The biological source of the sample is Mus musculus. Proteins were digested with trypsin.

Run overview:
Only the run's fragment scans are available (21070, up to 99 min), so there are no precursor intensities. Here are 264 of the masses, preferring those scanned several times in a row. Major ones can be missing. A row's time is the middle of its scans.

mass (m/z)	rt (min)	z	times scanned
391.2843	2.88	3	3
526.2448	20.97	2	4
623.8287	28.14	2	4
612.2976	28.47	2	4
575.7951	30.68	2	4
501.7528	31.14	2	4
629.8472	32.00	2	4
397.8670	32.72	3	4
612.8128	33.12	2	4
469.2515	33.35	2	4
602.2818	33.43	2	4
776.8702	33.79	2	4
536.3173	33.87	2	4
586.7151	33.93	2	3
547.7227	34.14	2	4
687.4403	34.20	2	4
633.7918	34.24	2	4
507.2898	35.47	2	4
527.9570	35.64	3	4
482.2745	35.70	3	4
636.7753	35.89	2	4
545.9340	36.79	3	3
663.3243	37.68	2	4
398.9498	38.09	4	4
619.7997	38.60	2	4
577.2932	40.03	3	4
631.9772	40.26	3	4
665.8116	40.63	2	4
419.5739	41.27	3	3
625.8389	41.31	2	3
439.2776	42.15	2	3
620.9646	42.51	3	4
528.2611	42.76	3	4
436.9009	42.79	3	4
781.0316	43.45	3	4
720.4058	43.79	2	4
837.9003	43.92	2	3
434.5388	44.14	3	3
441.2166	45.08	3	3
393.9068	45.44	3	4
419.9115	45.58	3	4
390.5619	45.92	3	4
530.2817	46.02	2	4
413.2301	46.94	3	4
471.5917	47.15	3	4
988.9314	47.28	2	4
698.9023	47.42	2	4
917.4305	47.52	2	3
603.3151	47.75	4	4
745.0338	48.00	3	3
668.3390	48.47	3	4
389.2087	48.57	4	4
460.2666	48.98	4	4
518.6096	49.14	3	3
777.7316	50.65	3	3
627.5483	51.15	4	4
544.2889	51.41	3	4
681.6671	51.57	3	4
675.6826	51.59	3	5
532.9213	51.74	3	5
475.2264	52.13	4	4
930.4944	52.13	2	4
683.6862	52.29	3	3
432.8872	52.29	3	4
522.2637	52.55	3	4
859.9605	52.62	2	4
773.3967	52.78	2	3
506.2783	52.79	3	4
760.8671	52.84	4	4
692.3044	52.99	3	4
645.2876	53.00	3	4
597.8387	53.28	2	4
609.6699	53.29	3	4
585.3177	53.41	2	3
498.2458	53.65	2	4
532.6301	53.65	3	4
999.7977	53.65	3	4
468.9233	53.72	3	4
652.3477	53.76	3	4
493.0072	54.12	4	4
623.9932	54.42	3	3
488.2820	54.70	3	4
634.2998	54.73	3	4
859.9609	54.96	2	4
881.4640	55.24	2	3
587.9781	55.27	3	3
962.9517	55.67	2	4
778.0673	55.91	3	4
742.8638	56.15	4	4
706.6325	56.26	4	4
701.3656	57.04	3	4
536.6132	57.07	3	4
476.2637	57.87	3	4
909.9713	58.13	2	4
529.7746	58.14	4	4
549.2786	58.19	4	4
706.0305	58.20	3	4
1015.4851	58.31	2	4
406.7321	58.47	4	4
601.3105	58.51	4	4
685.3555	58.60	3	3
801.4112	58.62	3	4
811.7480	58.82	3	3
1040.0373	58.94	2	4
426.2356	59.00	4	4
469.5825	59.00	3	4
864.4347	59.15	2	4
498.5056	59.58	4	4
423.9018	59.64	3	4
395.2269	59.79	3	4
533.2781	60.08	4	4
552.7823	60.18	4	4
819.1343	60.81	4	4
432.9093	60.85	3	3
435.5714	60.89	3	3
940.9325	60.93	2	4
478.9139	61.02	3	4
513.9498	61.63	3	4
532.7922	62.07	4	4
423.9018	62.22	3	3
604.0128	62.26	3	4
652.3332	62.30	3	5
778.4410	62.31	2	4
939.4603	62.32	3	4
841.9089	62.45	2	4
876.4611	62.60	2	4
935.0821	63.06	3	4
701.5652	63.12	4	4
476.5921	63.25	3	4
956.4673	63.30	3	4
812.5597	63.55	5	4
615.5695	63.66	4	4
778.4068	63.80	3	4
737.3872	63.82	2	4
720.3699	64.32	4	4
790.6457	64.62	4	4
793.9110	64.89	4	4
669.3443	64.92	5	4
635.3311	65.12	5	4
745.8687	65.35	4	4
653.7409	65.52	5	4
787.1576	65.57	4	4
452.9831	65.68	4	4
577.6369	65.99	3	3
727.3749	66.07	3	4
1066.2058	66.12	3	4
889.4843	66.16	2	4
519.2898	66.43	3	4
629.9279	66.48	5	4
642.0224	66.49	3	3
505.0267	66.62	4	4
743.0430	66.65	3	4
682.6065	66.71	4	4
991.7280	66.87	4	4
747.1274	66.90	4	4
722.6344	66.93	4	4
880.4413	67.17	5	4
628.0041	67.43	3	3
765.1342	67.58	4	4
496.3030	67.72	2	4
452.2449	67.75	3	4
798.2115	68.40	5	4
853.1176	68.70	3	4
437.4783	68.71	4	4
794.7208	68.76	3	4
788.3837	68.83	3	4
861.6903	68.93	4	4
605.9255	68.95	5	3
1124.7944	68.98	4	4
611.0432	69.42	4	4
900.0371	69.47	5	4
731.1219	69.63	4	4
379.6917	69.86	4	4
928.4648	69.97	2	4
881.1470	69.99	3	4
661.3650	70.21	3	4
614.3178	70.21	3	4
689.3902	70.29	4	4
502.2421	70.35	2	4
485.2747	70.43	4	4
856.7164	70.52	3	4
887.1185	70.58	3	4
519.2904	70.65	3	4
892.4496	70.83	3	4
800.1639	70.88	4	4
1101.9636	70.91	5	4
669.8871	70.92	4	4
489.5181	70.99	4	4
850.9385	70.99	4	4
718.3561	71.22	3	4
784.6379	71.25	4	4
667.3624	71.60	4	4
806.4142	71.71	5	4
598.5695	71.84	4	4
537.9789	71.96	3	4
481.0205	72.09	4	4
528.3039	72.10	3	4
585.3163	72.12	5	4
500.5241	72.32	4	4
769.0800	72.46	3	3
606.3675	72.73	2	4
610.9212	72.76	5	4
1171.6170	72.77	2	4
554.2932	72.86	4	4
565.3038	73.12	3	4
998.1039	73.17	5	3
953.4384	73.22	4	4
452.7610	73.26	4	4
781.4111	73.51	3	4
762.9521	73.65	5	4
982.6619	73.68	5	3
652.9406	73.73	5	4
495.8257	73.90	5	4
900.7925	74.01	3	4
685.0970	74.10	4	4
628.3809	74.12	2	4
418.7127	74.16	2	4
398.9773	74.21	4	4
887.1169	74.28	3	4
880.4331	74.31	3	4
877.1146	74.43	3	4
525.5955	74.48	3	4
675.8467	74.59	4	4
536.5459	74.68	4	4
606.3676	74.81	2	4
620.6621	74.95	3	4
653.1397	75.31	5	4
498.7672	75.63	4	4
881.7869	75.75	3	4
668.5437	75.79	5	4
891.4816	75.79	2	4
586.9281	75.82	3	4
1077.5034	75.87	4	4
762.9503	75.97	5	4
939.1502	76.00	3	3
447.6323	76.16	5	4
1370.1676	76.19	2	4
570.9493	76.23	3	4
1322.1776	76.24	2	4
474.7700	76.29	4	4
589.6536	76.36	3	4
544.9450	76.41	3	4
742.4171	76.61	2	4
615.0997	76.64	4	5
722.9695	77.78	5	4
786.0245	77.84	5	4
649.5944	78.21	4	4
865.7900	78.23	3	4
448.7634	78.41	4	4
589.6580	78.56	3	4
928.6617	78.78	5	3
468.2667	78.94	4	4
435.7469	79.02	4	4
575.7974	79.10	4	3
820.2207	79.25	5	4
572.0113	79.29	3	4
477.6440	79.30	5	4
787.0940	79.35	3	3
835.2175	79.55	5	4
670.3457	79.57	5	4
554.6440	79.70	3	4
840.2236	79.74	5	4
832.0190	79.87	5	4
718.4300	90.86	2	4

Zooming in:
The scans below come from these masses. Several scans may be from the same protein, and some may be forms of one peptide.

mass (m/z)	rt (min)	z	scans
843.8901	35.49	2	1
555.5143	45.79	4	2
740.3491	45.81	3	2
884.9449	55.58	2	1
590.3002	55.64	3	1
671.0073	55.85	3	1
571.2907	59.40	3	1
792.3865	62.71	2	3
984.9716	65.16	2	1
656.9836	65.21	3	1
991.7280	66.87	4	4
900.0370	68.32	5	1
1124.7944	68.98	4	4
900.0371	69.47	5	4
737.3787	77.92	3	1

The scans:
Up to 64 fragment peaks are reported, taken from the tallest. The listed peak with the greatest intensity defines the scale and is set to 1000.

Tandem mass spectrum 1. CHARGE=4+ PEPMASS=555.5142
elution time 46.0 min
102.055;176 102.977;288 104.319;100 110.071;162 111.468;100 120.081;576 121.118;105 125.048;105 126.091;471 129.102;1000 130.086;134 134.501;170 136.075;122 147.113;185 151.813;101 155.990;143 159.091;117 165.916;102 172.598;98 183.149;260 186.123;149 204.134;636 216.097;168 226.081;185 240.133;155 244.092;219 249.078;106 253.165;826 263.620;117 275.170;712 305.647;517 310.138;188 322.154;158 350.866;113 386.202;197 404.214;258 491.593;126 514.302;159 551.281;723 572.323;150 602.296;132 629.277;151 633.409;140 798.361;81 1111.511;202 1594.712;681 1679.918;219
Ions assigned:
129.102  y1-H2O
551.281  y5
275.170  y3
204.134  y2
120.081  imm F
126.091  imm K(ac)-NH3
404.214  y4
244.092  b2
386.202  y4-H2O
226.081  b2-H2O
147.113  y1
102.055  imm E
216.097  a2
110.071  imm H
629.277  internal PLTSDD
186.123  y2-H2O
130.086  y1-NH3
Leading candidate: NEKPLTSDDHC[Carbamidomethyl]SLK[Acetyl]FEAGK at M+1 (60%) / NEK[Acetyl]PLTSDDHC[Carbamidomethyl]SLKFEAGK at M+1 (30%)
Protein: Myomesin-1 (Myom1, Q62234)

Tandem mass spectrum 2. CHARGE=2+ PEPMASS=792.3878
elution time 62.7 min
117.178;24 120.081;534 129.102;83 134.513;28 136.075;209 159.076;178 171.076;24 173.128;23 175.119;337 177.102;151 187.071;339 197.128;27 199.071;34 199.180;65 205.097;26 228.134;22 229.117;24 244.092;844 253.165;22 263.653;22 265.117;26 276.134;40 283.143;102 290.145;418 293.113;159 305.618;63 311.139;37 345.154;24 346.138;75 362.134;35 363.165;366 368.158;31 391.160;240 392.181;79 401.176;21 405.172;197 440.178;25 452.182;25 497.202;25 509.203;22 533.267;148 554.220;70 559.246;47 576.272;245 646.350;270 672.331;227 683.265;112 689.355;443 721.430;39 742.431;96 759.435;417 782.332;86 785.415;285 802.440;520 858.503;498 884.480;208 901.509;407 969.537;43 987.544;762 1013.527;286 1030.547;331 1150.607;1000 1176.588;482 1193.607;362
Ions assigned:
244.092  b3
120.081  imm F
802.440  y6
1176.588  y9-NH3
689.355  y5
290.145  y2
901.509  y7
363.165  a4
1193.607  y9
187.071  b2
175.119  y1
1030.547  y8
1013.527  y8-NH3
785.415  y6-NH3
576.272  y4
391.160  b4
672.331  y5-NH3
136.075  imm Y
884.480  y7-NH3
405.172  y3
159.076  a2
293.113  internal YE
177.102  internal GF-CO
683.265  b6
283.143  internal FY-CO
782.332  b7
392.181  internal YEV
554.220  b5
559.246  y4-NH3
276.134  internal AGF
311.139  internal FY
368.158  internal GFY
205.097  internal GF
265.117  internal YE-CO
440.178  internal FYE
497.202  internal GFYE
229.117  internal EV
Leading candidate: DAGFYEVILK[Carbamyl]DDR (90%)
Protein: Myomesin-1 (Myom1, Q62234)

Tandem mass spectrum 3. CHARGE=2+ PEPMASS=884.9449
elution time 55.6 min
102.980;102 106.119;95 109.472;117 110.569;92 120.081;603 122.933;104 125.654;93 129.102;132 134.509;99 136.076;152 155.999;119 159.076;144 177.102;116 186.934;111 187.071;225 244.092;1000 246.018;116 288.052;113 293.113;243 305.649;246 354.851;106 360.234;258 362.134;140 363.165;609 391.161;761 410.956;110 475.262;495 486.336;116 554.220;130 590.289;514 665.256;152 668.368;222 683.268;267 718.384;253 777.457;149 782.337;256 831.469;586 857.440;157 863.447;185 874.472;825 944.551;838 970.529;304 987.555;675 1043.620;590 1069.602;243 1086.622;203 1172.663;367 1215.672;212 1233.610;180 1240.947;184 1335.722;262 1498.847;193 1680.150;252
Compared with scan 2, the neutral mass is about 185.11 Da heavier. The peaks in common include scan 2's b2, b3, b4, b5, b6 and b7. Shifted by that mass: scan 2's y1 to 360.234 (y3 here), y2 to 475.262 (y4 here), y3 to 590.289 (y5 here), y5 to 874.472 (y7 here), y6 to 987.555 (y8 here).
Ions assigned:
244.092  b3
874.472  y7
391.161  b4
987.555  y8
363.165  a4
120.081  imm F
590.289  y5
475.262  y4
970.529  y8-NH3
683.268  b6
360.234  y3
782.337  b7
293.113  internal YE
1069.602  y9-NH3
187.071  b2
1215.672  y10
1086.622  y9
857.440  y7-NH3
665.256  b6-H2O
136.076  imm Y
159.076  a2
129.102  y1-H2O
554.220  b5
Leading candidate: DAGFYEVILK[Carbamyl]DDRGK (80%)
Protein: Myomesin-1 (Myom1, Q62234), if the peptide is right

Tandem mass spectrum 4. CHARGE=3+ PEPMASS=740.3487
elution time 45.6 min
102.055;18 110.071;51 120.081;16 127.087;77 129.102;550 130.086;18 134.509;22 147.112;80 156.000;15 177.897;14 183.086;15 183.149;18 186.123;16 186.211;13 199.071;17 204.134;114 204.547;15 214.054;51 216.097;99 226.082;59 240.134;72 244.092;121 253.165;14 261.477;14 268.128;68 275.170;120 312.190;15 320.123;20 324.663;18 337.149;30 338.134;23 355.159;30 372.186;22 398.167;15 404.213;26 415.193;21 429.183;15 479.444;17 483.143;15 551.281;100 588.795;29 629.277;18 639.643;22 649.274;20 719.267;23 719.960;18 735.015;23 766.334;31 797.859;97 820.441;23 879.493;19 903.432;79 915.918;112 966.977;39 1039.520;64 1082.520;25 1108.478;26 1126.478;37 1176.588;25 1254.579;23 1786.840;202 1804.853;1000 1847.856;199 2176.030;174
Ions assigned:
1804.853  y16
129.102  y1-H2O
1786.840  y16-H2O
244.092  b2
275.170  y3
204.134  y2
551.281  y5
216.097  a2
797.859  y14^2
147.112  y1
1039.520  y9
226.082  b2-H2O
110.071  imm H
588.795  y10^2
404.213  y4
1176.588  y10
879.493  y8
130.086  y1-NH3
629.277  internal PLTSDD
102.055  imm E
120.081  imm F
186.123  y2-H2O
312.190  internal PLT
Leading candidate: NEK[Acetyl]PLTSDDHC[Carbamidomethyl]SLKFEAGK at M+1 (99%)
Protein: Myomesin-1 (Myom1, Q62234)

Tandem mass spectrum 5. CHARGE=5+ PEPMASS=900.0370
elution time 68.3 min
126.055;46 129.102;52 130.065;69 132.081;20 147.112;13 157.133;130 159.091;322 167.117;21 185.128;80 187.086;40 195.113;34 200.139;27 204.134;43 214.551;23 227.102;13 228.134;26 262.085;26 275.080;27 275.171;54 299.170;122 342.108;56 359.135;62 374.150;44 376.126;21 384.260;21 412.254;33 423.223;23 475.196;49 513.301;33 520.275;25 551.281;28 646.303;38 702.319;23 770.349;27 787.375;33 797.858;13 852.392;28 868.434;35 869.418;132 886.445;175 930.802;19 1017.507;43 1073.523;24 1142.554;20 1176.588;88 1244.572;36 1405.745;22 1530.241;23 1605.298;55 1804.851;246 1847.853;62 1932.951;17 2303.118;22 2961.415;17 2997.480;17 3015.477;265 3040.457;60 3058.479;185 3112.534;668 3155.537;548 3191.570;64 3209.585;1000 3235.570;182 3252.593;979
Ions assigned:
159.091  imm W
1804.851  y16
886.445  b8
869.418  b8-NH3
157.133  a2
299.170  b3
1176.588  y10
185.128  b2
359.135  internal WGD
3040.457  y26-NH3
275.171  y3
129.102  y1-H2O
475.196  internal TC[Carbamidomethyl]NV
374.150  internal C[Carbamidomethyl]NV
204.134  y2
646.303  y11^2
1244.572  b11
868.434  b8-H2O
412.254  b4
513.301  b5
787.375  b7
551.281  y5
770.349  b7-NH3
520.275  internal PPPEV
423.223  internal PPEV
2303.118  b20-NH3
384.260  a4
167.117  b2-H2O
376.126  internal TC[Carbamidomethyl]N
1932.951  y17
797.858  y14^2
147.112  y1
Leading candidate: ALNLTC[Carbamidomethyl]NVWGDPPPEVSWLK[Acetyl]NEKPLTSDDHC[Carbamidomethyl]SLKFEAGK at M+1 (50%) / ALNLTC[Carbamidomethyl]NVWGDPPPEVSWLKNEK[Acetyl]PLTSDDHC[Carbamidomethyl]SLKFEAGK at M+1 (20%) / ALNLTC[Carbamidomethyl]NVWGDPPPEVSWLK[Acetyl]N[Deamidated]EKPLTSDDHC[Carbamidomethyl]SLKFEAGK (20%)
Protein: Myomesin-1 (Myom1, Q62234)

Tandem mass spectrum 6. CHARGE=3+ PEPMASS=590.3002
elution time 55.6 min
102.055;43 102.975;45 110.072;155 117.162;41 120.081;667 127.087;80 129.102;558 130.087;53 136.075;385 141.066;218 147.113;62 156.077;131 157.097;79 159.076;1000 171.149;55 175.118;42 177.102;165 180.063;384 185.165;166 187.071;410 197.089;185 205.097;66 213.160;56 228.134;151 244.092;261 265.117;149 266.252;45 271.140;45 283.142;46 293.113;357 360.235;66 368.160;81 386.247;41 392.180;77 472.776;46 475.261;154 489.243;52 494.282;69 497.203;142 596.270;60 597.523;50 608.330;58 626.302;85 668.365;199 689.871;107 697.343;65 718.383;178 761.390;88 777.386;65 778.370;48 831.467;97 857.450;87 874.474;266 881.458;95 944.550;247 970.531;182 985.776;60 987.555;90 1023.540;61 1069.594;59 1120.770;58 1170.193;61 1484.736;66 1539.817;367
Compared with scan 2, this peptide measures about 185.12 Da heavier. Recurring here: that scan's b2 and b3. Shifted by that mass: scan 2's y1 to 360.235 (y3 here), y2 to 475.261 (y4 here), y4 to 761.390 (y6 here), y5 to 874.474 (y7 here), y6 to 987.555 (y8 here).
Ions assigned:
159.076  a2
120.081  imm F
129.102  y1-H2O
187.071  b2
136.075  imm Y
293.113  internal YE
874.474  y7
244.092  b3
970.531  y8-NH3
185.165  internal VI-CO
177.102  internal GF-CO
475.261  y4
265.117  internal YE-CO
497.203  internal GFYE
689.871  y11^2
987.555  y8
761.390  y6
857.450  y7-NH3
368.160  internal GFY
392.180  internal YEV
494.282  y8^2
360.235  y3
205.097  internal GF
147.113  y1
1069.594  y9-NH3
213.160  internal VI
130.087  y1-NH3
102.055  imm E
Leading candidate: DAGFYEVILK[Carbamyl]DDRGK (85%)
Protein: Myomesin-1 (Myom1, Q62234)

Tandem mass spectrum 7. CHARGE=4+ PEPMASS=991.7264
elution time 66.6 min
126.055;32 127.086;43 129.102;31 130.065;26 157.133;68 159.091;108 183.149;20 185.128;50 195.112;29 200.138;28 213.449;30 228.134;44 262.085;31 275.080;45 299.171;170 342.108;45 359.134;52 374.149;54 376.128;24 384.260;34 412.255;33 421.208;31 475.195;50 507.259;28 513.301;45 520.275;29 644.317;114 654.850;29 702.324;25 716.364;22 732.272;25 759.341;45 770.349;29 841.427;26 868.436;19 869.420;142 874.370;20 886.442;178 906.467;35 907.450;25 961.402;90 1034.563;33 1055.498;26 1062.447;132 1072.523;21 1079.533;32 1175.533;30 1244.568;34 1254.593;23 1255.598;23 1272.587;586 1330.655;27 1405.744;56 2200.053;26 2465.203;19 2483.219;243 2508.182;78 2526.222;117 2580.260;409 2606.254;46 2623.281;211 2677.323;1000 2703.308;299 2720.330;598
Ions assigned:
2720.330  y23
1272.587  y11
2703.308  y23-NH3
2623.281  y22
886.442  b8
299.171  b3
869.420  b8-NH3
1062.447  y9
2526.222  y21
644.317  y5
159.091  imm W
961.402  y8
157.133  a2
374.149  internal C[Carbamidomethyl]NV
359.134  internal WGD
475.195  internal TC[Carbamidomethyl]NV
185.128  b2
2606.254  y22-NH3
513.301  b5
759.341  y6
275.080  internal C[Carbamidomethyl]N
228.134  internal LN
384.260  a4
1244.568  b11
412.255  b4
421.208  internal PPPE
262.085  internal TC[Carbamidomethyl]
129.102  y1-H2O
1175.533  y10
520.275  internal PPPEV
195.112  internal PP
770.349  b7-NH3
200.138  internal LN-CO
507.259  y4
1055.498  b9-NH3
907.450  y23^3
376.128  internal TC[Carbamidomethyl]N
1072.523  b9
874.370  y7
868.436  b8-H2O
Leading candidate: ALNLTC[Carbamidomethyl]NVWGDPPPEVSWLKNEK[Carbamyl]PLTSDDHC[Carbamidomethyl]SLK (40%) / ALNLTC[Carbamidomethyl]NVWGDPPPEVSWLK[Carbamyl]NEKPLTSDDHC[Carbamidomethyl]SLK (25%)
Protein: Myomesin-1 (Myom1, Q62234), if the peptide is right

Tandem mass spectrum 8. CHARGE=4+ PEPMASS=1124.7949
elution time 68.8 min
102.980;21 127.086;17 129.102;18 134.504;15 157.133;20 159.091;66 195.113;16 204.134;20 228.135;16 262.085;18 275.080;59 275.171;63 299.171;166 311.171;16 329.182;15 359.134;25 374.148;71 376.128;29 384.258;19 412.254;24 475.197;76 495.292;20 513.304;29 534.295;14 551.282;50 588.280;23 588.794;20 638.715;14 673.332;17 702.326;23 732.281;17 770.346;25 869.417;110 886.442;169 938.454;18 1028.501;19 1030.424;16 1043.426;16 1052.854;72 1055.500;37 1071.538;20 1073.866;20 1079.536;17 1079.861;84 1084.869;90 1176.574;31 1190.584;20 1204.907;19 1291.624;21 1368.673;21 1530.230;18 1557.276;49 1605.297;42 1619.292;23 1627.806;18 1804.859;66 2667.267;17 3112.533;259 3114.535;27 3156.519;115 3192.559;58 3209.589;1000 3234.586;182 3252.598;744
Ions assigned:
3234.586  y28-NH3
886.442  b8
299.171  b3
869.417  b8-NH3
475.197  internal TC[Carbamidomethyl]NV
374.148  internal C[Carbamidomethyl]NV
159.091  imm W
1804.859  y16
275.171  y3
551.282  y5
1055.500  b9-NH3
1176.574  y10
376.128  internal TC[Carbamidomethyl]N
513.304  b5
359.134  internal WGD
770.346  b7-NH3
412.254  b4
204.134  y2
157.133  a2
588.794  y10^2
495.292  b5-H2O
384.258  a4
129.102  y1-H2O
673.332  b6
311.171  internal NLT-H2O
329.182  internal NLT
Leading candidate: ALNLTC[Carbamidomethyl]NVWGDPPPEVSWLK[Acetyl]NEKPLTSDDHC[Carbamidomethyl]SLKFEAGK at M+1 (45%) / ALNLTC[Carbamidomethyl]NVWGDPPPEVSWLKNEK[Acetyl]PLTSDDHC[Carbamidomethyl]SLKFEAGK at M+1 (40%)
Protein: Myomesin-1 (Myom1, Q62234)

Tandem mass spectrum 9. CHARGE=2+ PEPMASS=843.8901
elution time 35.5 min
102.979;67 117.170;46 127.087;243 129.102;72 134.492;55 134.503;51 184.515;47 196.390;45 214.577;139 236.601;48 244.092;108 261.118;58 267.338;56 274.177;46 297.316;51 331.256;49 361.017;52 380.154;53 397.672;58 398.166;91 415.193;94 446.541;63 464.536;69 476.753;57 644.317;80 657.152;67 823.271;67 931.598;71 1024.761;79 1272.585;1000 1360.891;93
Ions assigned:
1272.585  y11
244.092  b2
644.317  y5
129.102  y1-H2O
Leading candidate: NEK[Acetyl]PLTSDDHC[Carbamidomethyl]SLK at M+1 (60%)
Protein: Myomesin-1 (Myom1, Q62234), if the peptide is right

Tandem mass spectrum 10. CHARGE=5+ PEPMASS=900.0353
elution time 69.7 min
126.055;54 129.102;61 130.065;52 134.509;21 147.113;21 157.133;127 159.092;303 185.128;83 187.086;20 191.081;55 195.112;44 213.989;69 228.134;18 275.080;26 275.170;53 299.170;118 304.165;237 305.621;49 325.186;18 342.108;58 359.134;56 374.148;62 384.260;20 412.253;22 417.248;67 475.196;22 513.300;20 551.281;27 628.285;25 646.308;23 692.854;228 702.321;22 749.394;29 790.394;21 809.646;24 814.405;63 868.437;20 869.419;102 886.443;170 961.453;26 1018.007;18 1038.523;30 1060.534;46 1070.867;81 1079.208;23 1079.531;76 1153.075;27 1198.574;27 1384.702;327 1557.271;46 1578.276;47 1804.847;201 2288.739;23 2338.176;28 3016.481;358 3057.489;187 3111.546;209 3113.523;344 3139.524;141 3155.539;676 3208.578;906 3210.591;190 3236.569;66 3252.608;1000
Ions assigned:
3252.608  y28
3155.539  y27
159.092  imm W
1804.847  y16
886.443  b8
157.133  a2
299.170  b3
869.419  b8-NH3
185.128  b2
374.148  internal C[Carbamidomethyl]NV
129.102  y1-H2O
359.134  internal WGD
275.170  y3
1578.276  y27^2
551.281  y5
646.308  y11^2
475.196  internal TC[Carbamidomethyl]NV
412.253  b4
147.113  y1
513.300  b5
868.437  b8-H2O
384.260  a4
Leading candidate: ALNLTC[Carbamidomethyl]NVWGDPPPEVSWLK[Acetyl]N[Deamidated]EKPLTSDDHC[Carbamidomethyl]SLKFEAGK (35%) / ALNLTC[Carbamidomethyl]NVWGDPPPEVSWLKNEK[Acetyl]PLTSDDHC[Carbamidomethyl]SLKFEAGK at M+1 (30%) / ALNLTC[Carbamidomethyl]NVWGDPPPEVSWLK[Acetyl]NEKPLTSDDHC[Carbamidomethyl]SLKFEAGK at M+1 (25%)
Protein: Myomesin-1 (Myom1, Q62234)

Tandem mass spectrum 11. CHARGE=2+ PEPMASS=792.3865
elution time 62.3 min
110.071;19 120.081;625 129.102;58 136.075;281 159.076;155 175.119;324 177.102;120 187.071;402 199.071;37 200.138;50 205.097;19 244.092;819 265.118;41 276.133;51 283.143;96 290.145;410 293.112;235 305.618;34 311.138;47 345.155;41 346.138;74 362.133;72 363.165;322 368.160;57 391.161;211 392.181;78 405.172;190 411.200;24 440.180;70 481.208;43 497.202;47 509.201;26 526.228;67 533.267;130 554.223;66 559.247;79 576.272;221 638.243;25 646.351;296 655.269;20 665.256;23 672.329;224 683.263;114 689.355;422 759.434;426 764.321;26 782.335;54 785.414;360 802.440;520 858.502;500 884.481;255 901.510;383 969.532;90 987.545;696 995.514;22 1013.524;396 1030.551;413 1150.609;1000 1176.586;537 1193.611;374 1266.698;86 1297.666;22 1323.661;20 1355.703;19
The same precursor as scan 2 and at about the same time. The peaks in common include that scan's y2, y3, y4, y5, y6, y7, y8 and y9.
Ions assigned:
244.092  b3
120.081  imm F
1176.586  y9-NH3
802.440  y6
689.355  y5
1030.551  y8
290.145  y2
187.071  b2
1013.524  y8-NH3
901.510  y7
1193.611  y9
785.414  y6-NH3
175.119  y1
363.165  a4
136.075  imm Y
884.481  y7-NH3
293.112  internal YE
672.329  y5-NH3
576.272  y4
391.161  b4
405.172  y3
159.076  a2
177.102  internal GF-CO
683.263  b6
283.143  internal FY-CO
559.247  y4-NH3
392.181  internal YEV
440.180  internal FYE
526.228  a5
554.223  b5
368.160  internal GFY
782.335  b7
276.133  internal AGF
497.202  internal GFYE
311.138  internal FY
265.118  internal YE-CO
764.321  b7-H2O
665.256  b6-H2O
655.269  a6
1323.661  y10-NH3
205.097  internal GF
Leading candidate: DAGFYEVILK[Carbamyl]DDR (90%)
Protein: Myomesin-1 (Myom1, Q62234)

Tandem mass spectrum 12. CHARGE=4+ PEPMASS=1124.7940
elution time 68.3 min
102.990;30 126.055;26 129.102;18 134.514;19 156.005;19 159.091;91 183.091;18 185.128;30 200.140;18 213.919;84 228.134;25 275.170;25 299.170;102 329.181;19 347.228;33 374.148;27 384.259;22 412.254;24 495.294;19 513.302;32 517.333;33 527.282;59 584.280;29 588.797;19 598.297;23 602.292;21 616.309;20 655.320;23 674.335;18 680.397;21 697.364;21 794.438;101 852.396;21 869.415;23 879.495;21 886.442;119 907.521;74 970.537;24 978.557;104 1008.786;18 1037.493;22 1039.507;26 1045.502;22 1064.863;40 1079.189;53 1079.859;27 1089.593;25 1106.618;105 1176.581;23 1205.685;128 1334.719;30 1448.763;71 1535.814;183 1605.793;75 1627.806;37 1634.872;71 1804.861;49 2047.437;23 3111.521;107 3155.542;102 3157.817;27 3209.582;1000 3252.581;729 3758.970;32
Ions assigned:
886.442  b8
299.170  b3
159.091  imm W
1804.861  y16
513.302  b5
185.128  b2
275.170  y3
412.254  b4
869.415  b8-NH3
1176.581  y10
655.320  b6-H2O
384.259  a4
879.495  y8
602.292  y16^3
495.294  b5-H2O
588.797  y10^2
129.102  y1-H2O
Leading candidate: ALNLTC[Carbamidomethyl]NVWGDPPPEVSWLK[Acetyl]NEKPLTSDDHC[Carbamidomethyl]SLKFEAGK at M+1 (40%) / ALNLTC[Carbamidomethyl]NVWGDPPPEVSWLKNEK[Acetyl]PLTSDDHC[Carbamidomethyl]SLKFEAGK at M+1 (35%) / ALNLTC[Carbamidomethyl]NVWGDPPPEVSWLK[Acetyl]N[Deamidated]EKPLTSDDHC[Carbamidomethyl]SLKFEAGK (15%)
Protein: Myomesin-1 (Myom1, Q62234)

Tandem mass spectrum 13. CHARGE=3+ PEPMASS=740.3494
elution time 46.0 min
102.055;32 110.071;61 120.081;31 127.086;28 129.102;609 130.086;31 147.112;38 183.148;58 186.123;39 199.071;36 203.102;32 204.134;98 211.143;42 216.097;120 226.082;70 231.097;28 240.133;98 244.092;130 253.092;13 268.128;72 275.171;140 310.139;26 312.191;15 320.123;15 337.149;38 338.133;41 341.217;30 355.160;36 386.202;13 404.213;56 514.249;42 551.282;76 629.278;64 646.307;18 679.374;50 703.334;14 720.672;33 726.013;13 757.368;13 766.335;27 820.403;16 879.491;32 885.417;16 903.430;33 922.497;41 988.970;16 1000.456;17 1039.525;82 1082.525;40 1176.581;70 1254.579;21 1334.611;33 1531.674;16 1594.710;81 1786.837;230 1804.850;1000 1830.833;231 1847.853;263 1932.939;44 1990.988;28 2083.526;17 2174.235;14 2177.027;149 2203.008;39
Ions assigned:
1804.850  y16
129.102  y1-H2O
1786.837  y16-H2O
275.171  y3
244.092  b2
216.097  a2
204.134  y2
1039.525  y9
1594.710  y14
551.282  y5
226.082  b2-H2O
1176.581  y10
629.278  internal PLTSDD
110.071  imm H
183.148  internal PL-CO
404.213  y4
679.374  y6
211.143  internal PL
514.249  internal PLTSD
186.123  y2-H2O
147.112  y1
879.491  y8
102.055  imm E
120.081  imm F
130.086  y1-NH3
646.307  y11^2
312.191  internal PLT
253.092  internal DH
386.202  a3
Leading candidate: NEK[Acetyl]PLTSDDHC[Carbamidomethyl]SLKFEAGK at M+1 (99%)
Protein: Myomesin-1 (Myom1, Q62234)

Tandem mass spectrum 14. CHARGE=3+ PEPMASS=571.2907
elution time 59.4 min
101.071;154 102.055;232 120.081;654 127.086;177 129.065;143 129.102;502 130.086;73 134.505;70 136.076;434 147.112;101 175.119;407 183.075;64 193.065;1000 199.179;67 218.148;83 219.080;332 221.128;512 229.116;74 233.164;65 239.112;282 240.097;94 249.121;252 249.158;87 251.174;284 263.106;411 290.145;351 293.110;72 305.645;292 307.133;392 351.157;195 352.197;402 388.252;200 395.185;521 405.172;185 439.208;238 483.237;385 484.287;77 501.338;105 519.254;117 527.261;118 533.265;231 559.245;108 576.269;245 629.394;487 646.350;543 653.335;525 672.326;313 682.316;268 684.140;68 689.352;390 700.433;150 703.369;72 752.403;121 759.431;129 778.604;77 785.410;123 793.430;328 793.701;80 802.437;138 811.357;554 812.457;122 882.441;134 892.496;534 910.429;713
Against scan 2, the neutral mass is about 128.09 Da heavier. The peaks in common include that scan's y1, y2, y3, y4, y5 and y6. Moved by the same mass: that scan's b4 to 519.254 (b5 here), b5 to 682.316 (b6 here), b6 to 811.357 (b7 here), b7 to 910.429 (b8 here).
Ions assigned:
910.429  b8
120.081  imm F
811.357  b7
136.076  imm Y
175.119  y1
689.352  y5
290.145  y2
672.326  y5-NH3
682.316  b6
576.269  y4
102.055  imm E
405.172  y3
802.437  y6
785.410  y6-NH3
519.254  b5
559.245  y4-NH3
Leading candidate: KDAGFYEVILK[Carbamyl]DDR (90%)
Protein: Myomesin-1 (Myom1, Q62234)

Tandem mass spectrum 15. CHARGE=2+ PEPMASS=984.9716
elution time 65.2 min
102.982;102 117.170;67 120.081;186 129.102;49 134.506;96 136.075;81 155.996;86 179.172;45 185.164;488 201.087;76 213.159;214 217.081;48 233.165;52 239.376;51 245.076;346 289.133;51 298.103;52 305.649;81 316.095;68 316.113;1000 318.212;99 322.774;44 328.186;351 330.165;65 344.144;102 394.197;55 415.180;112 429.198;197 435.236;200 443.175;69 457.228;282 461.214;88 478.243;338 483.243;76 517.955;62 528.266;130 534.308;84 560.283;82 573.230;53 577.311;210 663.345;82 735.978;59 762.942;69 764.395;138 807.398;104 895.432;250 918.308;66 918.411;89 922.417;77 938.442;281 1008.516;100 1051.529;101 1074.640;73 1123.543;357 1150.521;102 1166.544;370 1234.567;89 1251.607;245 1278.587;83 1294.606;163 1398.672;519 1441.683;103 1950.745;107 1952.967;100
Ions assigned:
316.113  internal DEA
185.164  a2
1166.544  y9
328.186  b3
478.243  y3
457.228  b4
938.442  y7
213.159  b2
577.311  y4
120.081  imm F
1294.606  y10
528.266  b5
415.180  internal VDEA
807.398  y6
1441.683  y11
344.144  internal VDE
1051.529  y8
318.212  y2
918.411  b8
461.214  y3-NH3
560.283  y4-NH3
330.165  internal TEV
298.103  internal DEA-H2O
129.102  y1-H2O
Leading candidate: LVDEAFQDLMTEVC[Carbamidomethyl]K[Carbamyl]K (90%)
Protein: Myomesin-1 (Myom1, Q62234)

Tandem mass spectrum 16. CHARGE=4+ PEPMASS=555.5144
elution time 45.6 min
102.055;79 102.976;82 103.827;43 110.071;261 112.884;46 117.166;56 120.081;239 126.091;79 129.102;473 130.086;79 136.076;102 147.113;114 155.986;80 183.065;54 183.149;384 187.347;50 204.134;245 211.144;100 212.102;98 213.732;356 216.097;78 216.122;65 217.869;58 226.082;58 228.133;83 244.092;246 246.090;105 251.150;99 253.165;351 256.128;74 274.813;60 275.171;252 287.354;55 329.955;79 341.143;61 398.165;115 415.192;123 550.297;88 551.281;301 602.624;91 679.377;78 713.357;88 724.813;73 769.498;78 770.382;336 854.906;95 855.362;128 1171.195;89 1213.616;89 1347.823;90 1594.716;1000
Ions assigned:
1594.716  y14
129.102  y1-H2O
551.281  y5
110.071  imm H
275.171  y3
244.092  b2
204.134  y2
120.081  imm F
147.113  y1
126.091  imm K(ac)-NH3
102.055  imm E
130.086  y1-NH3
216.097  a2
679.377  y6
256.128  b4^2
226.082  b2-H2O
Leading candidate: NEK[Acetyl]PLTSDDHC[Carbamidomethyl]SLKFEAGK at M+1 (85%) / NEKPLTSDDHC[Carbamidomethyl]SLK[Acetyl]FEAGK at M+1 (5%)
Protein: Myomesin-1 (Myom1, Q62234)

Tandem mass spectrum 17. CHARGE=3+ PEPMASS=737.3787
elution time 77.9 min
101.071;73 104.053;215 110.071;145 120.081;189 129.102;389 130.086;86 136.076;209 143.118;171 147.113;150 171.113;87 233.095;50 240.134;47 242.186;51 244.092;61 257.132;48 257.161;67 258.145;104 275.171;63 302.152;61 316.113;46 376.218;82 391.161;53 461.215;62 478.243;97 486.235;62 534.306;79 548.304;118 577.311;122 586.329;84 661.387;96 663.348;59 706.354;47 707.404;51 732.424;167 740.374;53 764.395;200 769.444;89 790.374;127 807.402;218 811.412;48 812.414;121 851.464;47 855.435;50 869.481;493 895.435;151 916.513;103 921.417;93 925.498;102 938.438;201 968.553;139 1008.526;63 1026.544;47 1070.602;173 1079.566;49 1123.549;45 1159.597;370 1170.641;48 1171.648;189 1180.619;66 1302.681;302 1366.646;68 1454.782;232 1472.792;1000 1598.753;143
Compared with scan 15, the neutral mass is about 241.19 Da heavier. Shared peaks include scan 15's y3, y4, y6 and y7. Shifted by that mass: that scan's b5 to 769.444 (b7 here), b8 to 1159.597 (b10 here).
Ions assigned:
129.102  y1-H2O
1159.597  b10
807.402  y6
104.053  imm M
938.438  y7
120.081  imm F
147.113  y1
790.374  y6-NH3
577.311  y4
916.513  b8
478.243  y3
921.417  y7-NH3
769.444  b7
130.086  y1-NH3
376.218  b7-H2O^2
101.071  imm Q
461.215  y3-NH3
391.161  internal FQD
242.186  b2
706.354  y5
316.113  internal DEA
Leading candidate: LKLVDEAFQDLMTEVC[Carbamidomethyl]K[Carbamyl]K (90%)
Protein: Myomesin-1 (Myom1, Q62234)

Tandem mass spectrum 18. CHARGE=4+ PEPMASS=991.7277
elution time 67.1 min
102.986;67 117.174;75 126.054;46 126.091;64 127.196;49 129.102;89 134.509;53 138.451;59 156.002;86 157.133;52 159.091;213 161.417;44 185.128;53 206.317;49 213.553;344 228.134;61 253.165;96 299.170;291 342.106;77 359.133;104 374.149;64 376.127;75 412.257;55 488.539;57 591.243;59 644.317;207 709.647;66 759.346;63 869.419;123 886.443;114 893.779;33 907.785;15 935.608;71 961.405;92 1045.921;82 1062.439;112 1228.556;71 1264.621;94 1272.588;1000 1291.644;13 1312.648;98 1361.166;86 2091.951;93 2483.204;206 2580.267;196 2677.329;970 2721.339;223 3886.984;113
Ions assigned:
1272.588  y11
299.170  b3
159.091  imm W
644.317  y5
869.419  b8-NH3
886.443  b8
1062.439  y9
359.133  internal WGD
961.405  y8
129.102  y1-H2O
376.127  internal TC[Carbamidomethyl]N
374.149  internal C[Carbamidomethyl]NV
126.091  imm K(ac)-NH3
759.346  y6
412.257  b4
185.128  b2
157.133  a2
Leading candidate: ALNLTC[Carbamidomethyl]NVWGDPPPEVSWLKNEK[Acetyl]PLTSDDHC[Carbamidomethyl]SLK at M+1 (50%) / ALNLTC[Carbamidomethyl]NVWGDPPPEVSWLK[Acetyl]NEKPLTSDDHC[Carbamidomethyl]SLK at M+1 (30%) / ALNLTC[Carbamidomethyl]NVWGDPPPEVSWLK[Acetyl]N[Deamidated]EKPLTSDDHC[Carbamidomethyl]SLK (5%)
Protein: Myomesin-1 (Myom1, Q62234)

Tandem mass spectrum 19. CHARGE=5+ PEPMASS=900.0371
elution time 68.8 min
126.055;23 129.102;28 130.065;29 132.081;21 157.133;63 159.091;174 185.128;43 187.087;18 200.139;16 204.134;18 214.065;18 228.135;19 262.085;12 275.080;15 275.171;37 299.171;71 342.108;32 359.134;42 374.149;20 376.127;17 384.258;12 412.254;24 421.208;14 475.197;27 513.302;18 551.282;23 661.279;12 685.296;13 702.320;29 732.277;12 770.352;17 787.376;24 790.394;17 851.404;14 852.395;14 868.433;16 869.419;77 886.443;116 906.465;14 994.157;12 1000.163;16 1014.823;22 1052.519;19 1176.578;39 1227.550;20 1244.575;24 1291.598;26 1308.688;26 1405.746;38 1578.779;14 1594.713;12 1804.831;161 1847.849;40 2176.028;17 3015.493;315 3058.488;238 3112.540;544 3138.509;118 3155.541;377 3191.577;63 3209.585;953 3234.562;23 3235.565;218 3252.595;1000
Ions assigned:
3235.565  y28-NH3+i
159.091  imm W
886.443  b8
869.419  b8-NH3
299.171  b3
157.133  a2
185.128  b2
1176.578  y10
275.171  y3
129.102  y1-H2O
1291.598  y11
412.254  b4
1244.575  b11
787.376  b7
3234.562  y28-NH3
551.282  y5
1227.550  b11-NH3
204.134  y2
513.302  b5
770.352  b7-NH3
2176.028  y19
868.433  b8-H2O
384.258  a4
1594.713  y14
Leading candidate: ALNLTC[Carbamidomethyl]NVWGDPPPEVSWLK[Acetyl]NEKPLTSDDHC[Carbamidomethyl]SLKFEAGK at M+1 (50%) / ALNLTC[Carbamidomethyl]NVWGDPPPEVSWLKNEK[Acetyl]PLTSDDHC[Carbamidomethyl]SLKFEAGK at M+1 (35%) / ALNLTC[Carbamidomethyl]NVWGDPPPEVSWLKN[Deamidated]EK[Acetyl]PLTSDDHC[Carbamidomethyl]SLKFEAGK (5%)
Protein: Myomesin-1 (Myom1, Q62234)

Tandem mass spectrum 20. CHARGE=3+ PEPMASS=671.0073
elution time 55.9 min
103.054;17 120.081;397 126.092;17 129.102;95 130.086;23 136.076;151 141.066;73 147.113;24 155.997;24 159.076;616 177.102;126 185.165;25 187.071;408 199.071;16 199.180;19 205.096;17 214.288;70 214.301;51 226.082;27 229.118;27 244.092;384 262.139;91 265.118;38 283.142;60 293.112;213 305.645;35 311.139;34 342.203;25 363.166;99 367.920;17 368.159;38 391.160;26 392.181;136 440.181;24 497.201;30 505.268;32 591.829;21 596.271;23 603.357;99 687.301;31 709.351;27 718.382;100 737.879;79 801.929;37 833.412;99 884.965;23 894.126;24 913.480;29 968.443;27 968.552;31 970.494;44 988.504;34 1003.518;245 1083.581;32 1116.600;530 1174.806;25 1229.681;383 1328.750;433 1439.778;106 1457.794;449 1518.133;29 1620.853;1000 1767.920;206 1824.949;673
Compared with scan 6, the neutral mass is about 242.12 Da heavier. The peaks in common include scan 6's b2, b3 and y1. Moved by the same mass: that scan's y6 to 1003.518 (y8 here), y7 to 1116.600 (y9 here), y8 to 1229.681 (y10 here).
Ions assigned:
1620.853  y13
1824.949  y15
159.076  a2
1116.600  y9
1457.794  y12
1328.750  y11
187.071  b2
120.081  imm F
244.092  b3
1229.681  y10
1003.518  y8
293.112  internal YE
1767.920  y14
136.076  imm Y
392.181  internal YEV
177.102  internal GF-CO
1439.778  y12-H2O
718.382  y6
603.357  y5
363.166  a4
833.412  y7
129.102  y1-H2O
262.139  y2
283.142  internal FY-CO
265.118  internal YE-CO
368.159  internal GFY
801.929  y13-H2O^2
311.139  internal FY
505.268  internal YEVI
497.201  internal GFYE
229.118  internal EV
226.082  b3-H2O
391.160  b4
342.203  internal EVI
440.181  internal FYE
147.113  y1
130.086  y1-NH3
205.096  internal GF
126.092  imm K(ac)-NH3
Leading candidate: DAGFYEVILK[Acetyl]DDRGKDK (99%)
Protein: Myomesin-1 (Myom1, Q62234)

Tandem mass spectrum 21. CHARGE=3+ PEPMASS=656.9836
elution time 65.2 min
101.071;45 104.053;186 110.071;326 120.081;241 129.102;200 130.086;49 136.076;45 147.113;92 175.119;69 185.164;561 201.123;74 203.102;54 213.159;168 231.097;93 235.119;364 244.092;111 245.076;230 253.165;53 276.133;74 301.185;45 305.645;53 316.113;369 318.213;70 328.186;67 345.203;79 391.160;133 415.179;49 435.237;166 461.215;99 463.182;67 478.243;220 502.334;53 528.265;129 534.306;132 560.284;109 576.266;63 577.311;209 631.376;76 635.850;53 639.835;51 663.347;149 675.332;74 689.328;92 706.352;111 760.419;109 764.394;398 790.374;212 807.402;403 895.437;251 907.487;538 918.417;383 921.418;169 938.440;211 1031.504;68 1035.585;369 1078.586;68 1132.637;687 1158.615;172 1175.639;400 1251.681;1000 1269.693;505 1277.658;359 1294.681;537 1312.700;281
Same neutral mass as scan 15, in a different charge state and at about the same time. The peaks in common include that scan's b3, b5, b8, y2, y3, y4, y6 and y7.
Ions assigned:
185.164  a2
807.402  y6
918.417  b8
316.113  internal DEA
120.081  imm F
478.243  y3
790.374  y6-NH3
938.440  y7
577.311  y4
129.102  y1-H2O
104.053  imm M
921.418  y7-NH3
213.159  b2
391.160  internal FQD
528.265  b5
706.352  y5
560.284  y4-NH3
461.215  y3-NH3
147.113  y1
689.328  y5-NH3
675.332  b6
318.213  y2
1031.504  b9
328.186  b3
463.182  internal DEAF
415.179  internal VDEA
130.086  y1-NH3
301.185  y2-NH3
101.071  imm Q
Leading candidate: LVDEAFQDLMTEVC[Carbamidomethyl]K[Carbamyl]K (90%)
Protein: Myomesin-1 (Myom1, Q62234)

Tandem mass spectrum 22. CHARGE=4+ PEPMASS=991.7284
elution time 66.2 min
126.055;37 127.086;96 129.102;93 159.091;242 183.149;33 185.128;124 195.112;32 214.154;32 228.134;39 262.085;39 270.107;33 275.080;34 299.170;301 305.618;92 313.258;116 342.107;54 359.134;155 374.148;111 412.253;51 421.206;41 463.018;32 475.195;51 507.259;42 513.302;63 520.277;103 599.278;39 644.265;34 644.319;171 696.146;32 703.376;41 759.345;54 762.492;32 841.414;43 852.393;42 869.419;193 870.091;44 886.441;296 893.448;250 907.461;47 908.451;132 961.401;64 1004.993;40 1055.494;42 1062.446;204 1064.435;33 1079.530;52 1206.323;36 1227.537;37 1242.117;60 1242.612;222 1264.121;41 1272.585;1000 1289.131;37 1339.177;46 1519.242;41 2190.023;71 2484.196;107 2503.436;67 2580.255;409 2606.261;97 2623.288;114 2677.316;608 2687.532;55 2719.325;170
Ions assigned:
1272.585  y11
299.170  b3
886.441  b8
159.091  imm W
1062.446  y9
869.419  b8-NH3
644.319  y5
2719.325  y23
359.134  internal WGD
185.128  b2
374.148  internal C[Carbamidomethyl]NV
520.277  internal PPPEV
129.102  y1-H2O
961.401  y8
513.302  b5
759.345  y6
475.195  internal TC[Carbamidomethyl]NV
412.253  b4
1055.494  b9-NH3
507.259  y4
421.206  internal PPPE
228.134  internal LN
599.278  internal PEVSW
262.085  internal TC[Carbamidomethyl]
1227.537  b11-NH3
275.080  internal C[Carbamidomethyl]N
270.107  internal GDP
195.112  internal PP
Leading candidate: ALNLTC[Carbamidomethyl]NVWGDPPPEVSWLKNEK[Acetyl]PLTSDDHC[Carbamidomethyl]SLK at M+1 (60%) / ALNLTC[Carbamidomethyl]NVWGDPPPEVSWLK[Acetyl]NEKPLTSDDHC[Carbamidomethyl]SLK at M+1 (30%)
Protein: Myomesin-1 (Myom1, Q62234)

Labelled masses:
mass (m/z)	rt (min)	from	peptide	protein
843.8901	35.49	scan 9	NEK[Acetyl]PLTSDDHC[Carbamidomethyl]SLK at M+1 (uncertain)	Myom1, if the peptide is right
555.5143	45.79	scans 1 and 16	NEK[Acetyl]PLTSDDHC[Carbamidomethyl]SLKFEAGK at M+1 (site uncertain)	Myom1
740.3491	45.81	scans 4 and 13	NEK[Acetyl]PLTSDDHC[Carbamidomethyl]SLKFEAGK at M+1	Myom1
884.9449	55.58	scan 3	DAGFYEVILK[Carbamyl]DDRGK (uncertain)	Myom1, if the peptide is right
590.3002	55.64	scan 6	DAGFYEVILK[Carbamyl]DDRGK	Myom1
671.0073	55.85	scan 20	DAGFYEVILK[Acetyl]DDRGKDK	Myom1
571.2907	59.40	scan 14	KDAGFYEVILK[Carbamyl]DDR	Myom1
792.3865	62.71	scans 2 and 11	DAGFYEVILK[Carbamyl]DDR	Myom1
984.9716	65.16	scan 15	LVDEAFQDLMTEVC[Carbamidomethyl]K[Carbamyl]K	Myom1
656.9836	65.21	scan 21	LVDEAFQDLMTEVC[Carbamidomethyl]K[Carbamyl]K	Myom1
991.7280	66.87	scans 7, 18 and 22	ALNLTC[Carbamidomethyl]NVWGDPPPEVSWLKNEK[Acetyl]PLTSDDHC[Carbamidomethyl]SLK at M+1 (site uncertain)	Myom1
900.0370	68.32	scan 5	ALNLTC[Carbamidomethyl]NVWGDPPPEVSWLK[Acetyl]NEKPLTSDDHC[Carbamidomethyl]SLKFEAGK at M+1 (modification uncertain)	Myom1
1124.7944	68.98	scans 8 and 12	ALNLTC[Carbamidomethyl]NVWGDPPPEVSWLK[Acetyl]NEKPLTSDDHC[Carbamidomethyl]SLKFEAGK at M+1 (site uncertain)	Myom1
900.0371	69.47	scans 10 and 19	ALNLTC[Carbamidomethyl]NVWGDPPPEVSWLK[Acetyl]NEKPLTSDDHC[Carbamidomethyl]SLKFEAGK at M+1 (modification uncertain)	Myom1
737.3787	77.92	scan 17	LKLVDEAFQDLMTEVC[Carbamidomethyl]K[Carbamyl]K	Myom1

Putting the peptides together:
- Scans 1, 2, 4, 5, 6, 8, 10, 11, 12, 13, 14, 15, 16, 17, 18, 19, 20, 21 and 22: 9 peptides of Myomesin-1 (Myom1, Q62234). These scans cover residues 1403-1420, 1423-1440 and 1571-1609 of its 1667 residues. Scans 3, 7 and 9 may belong here too.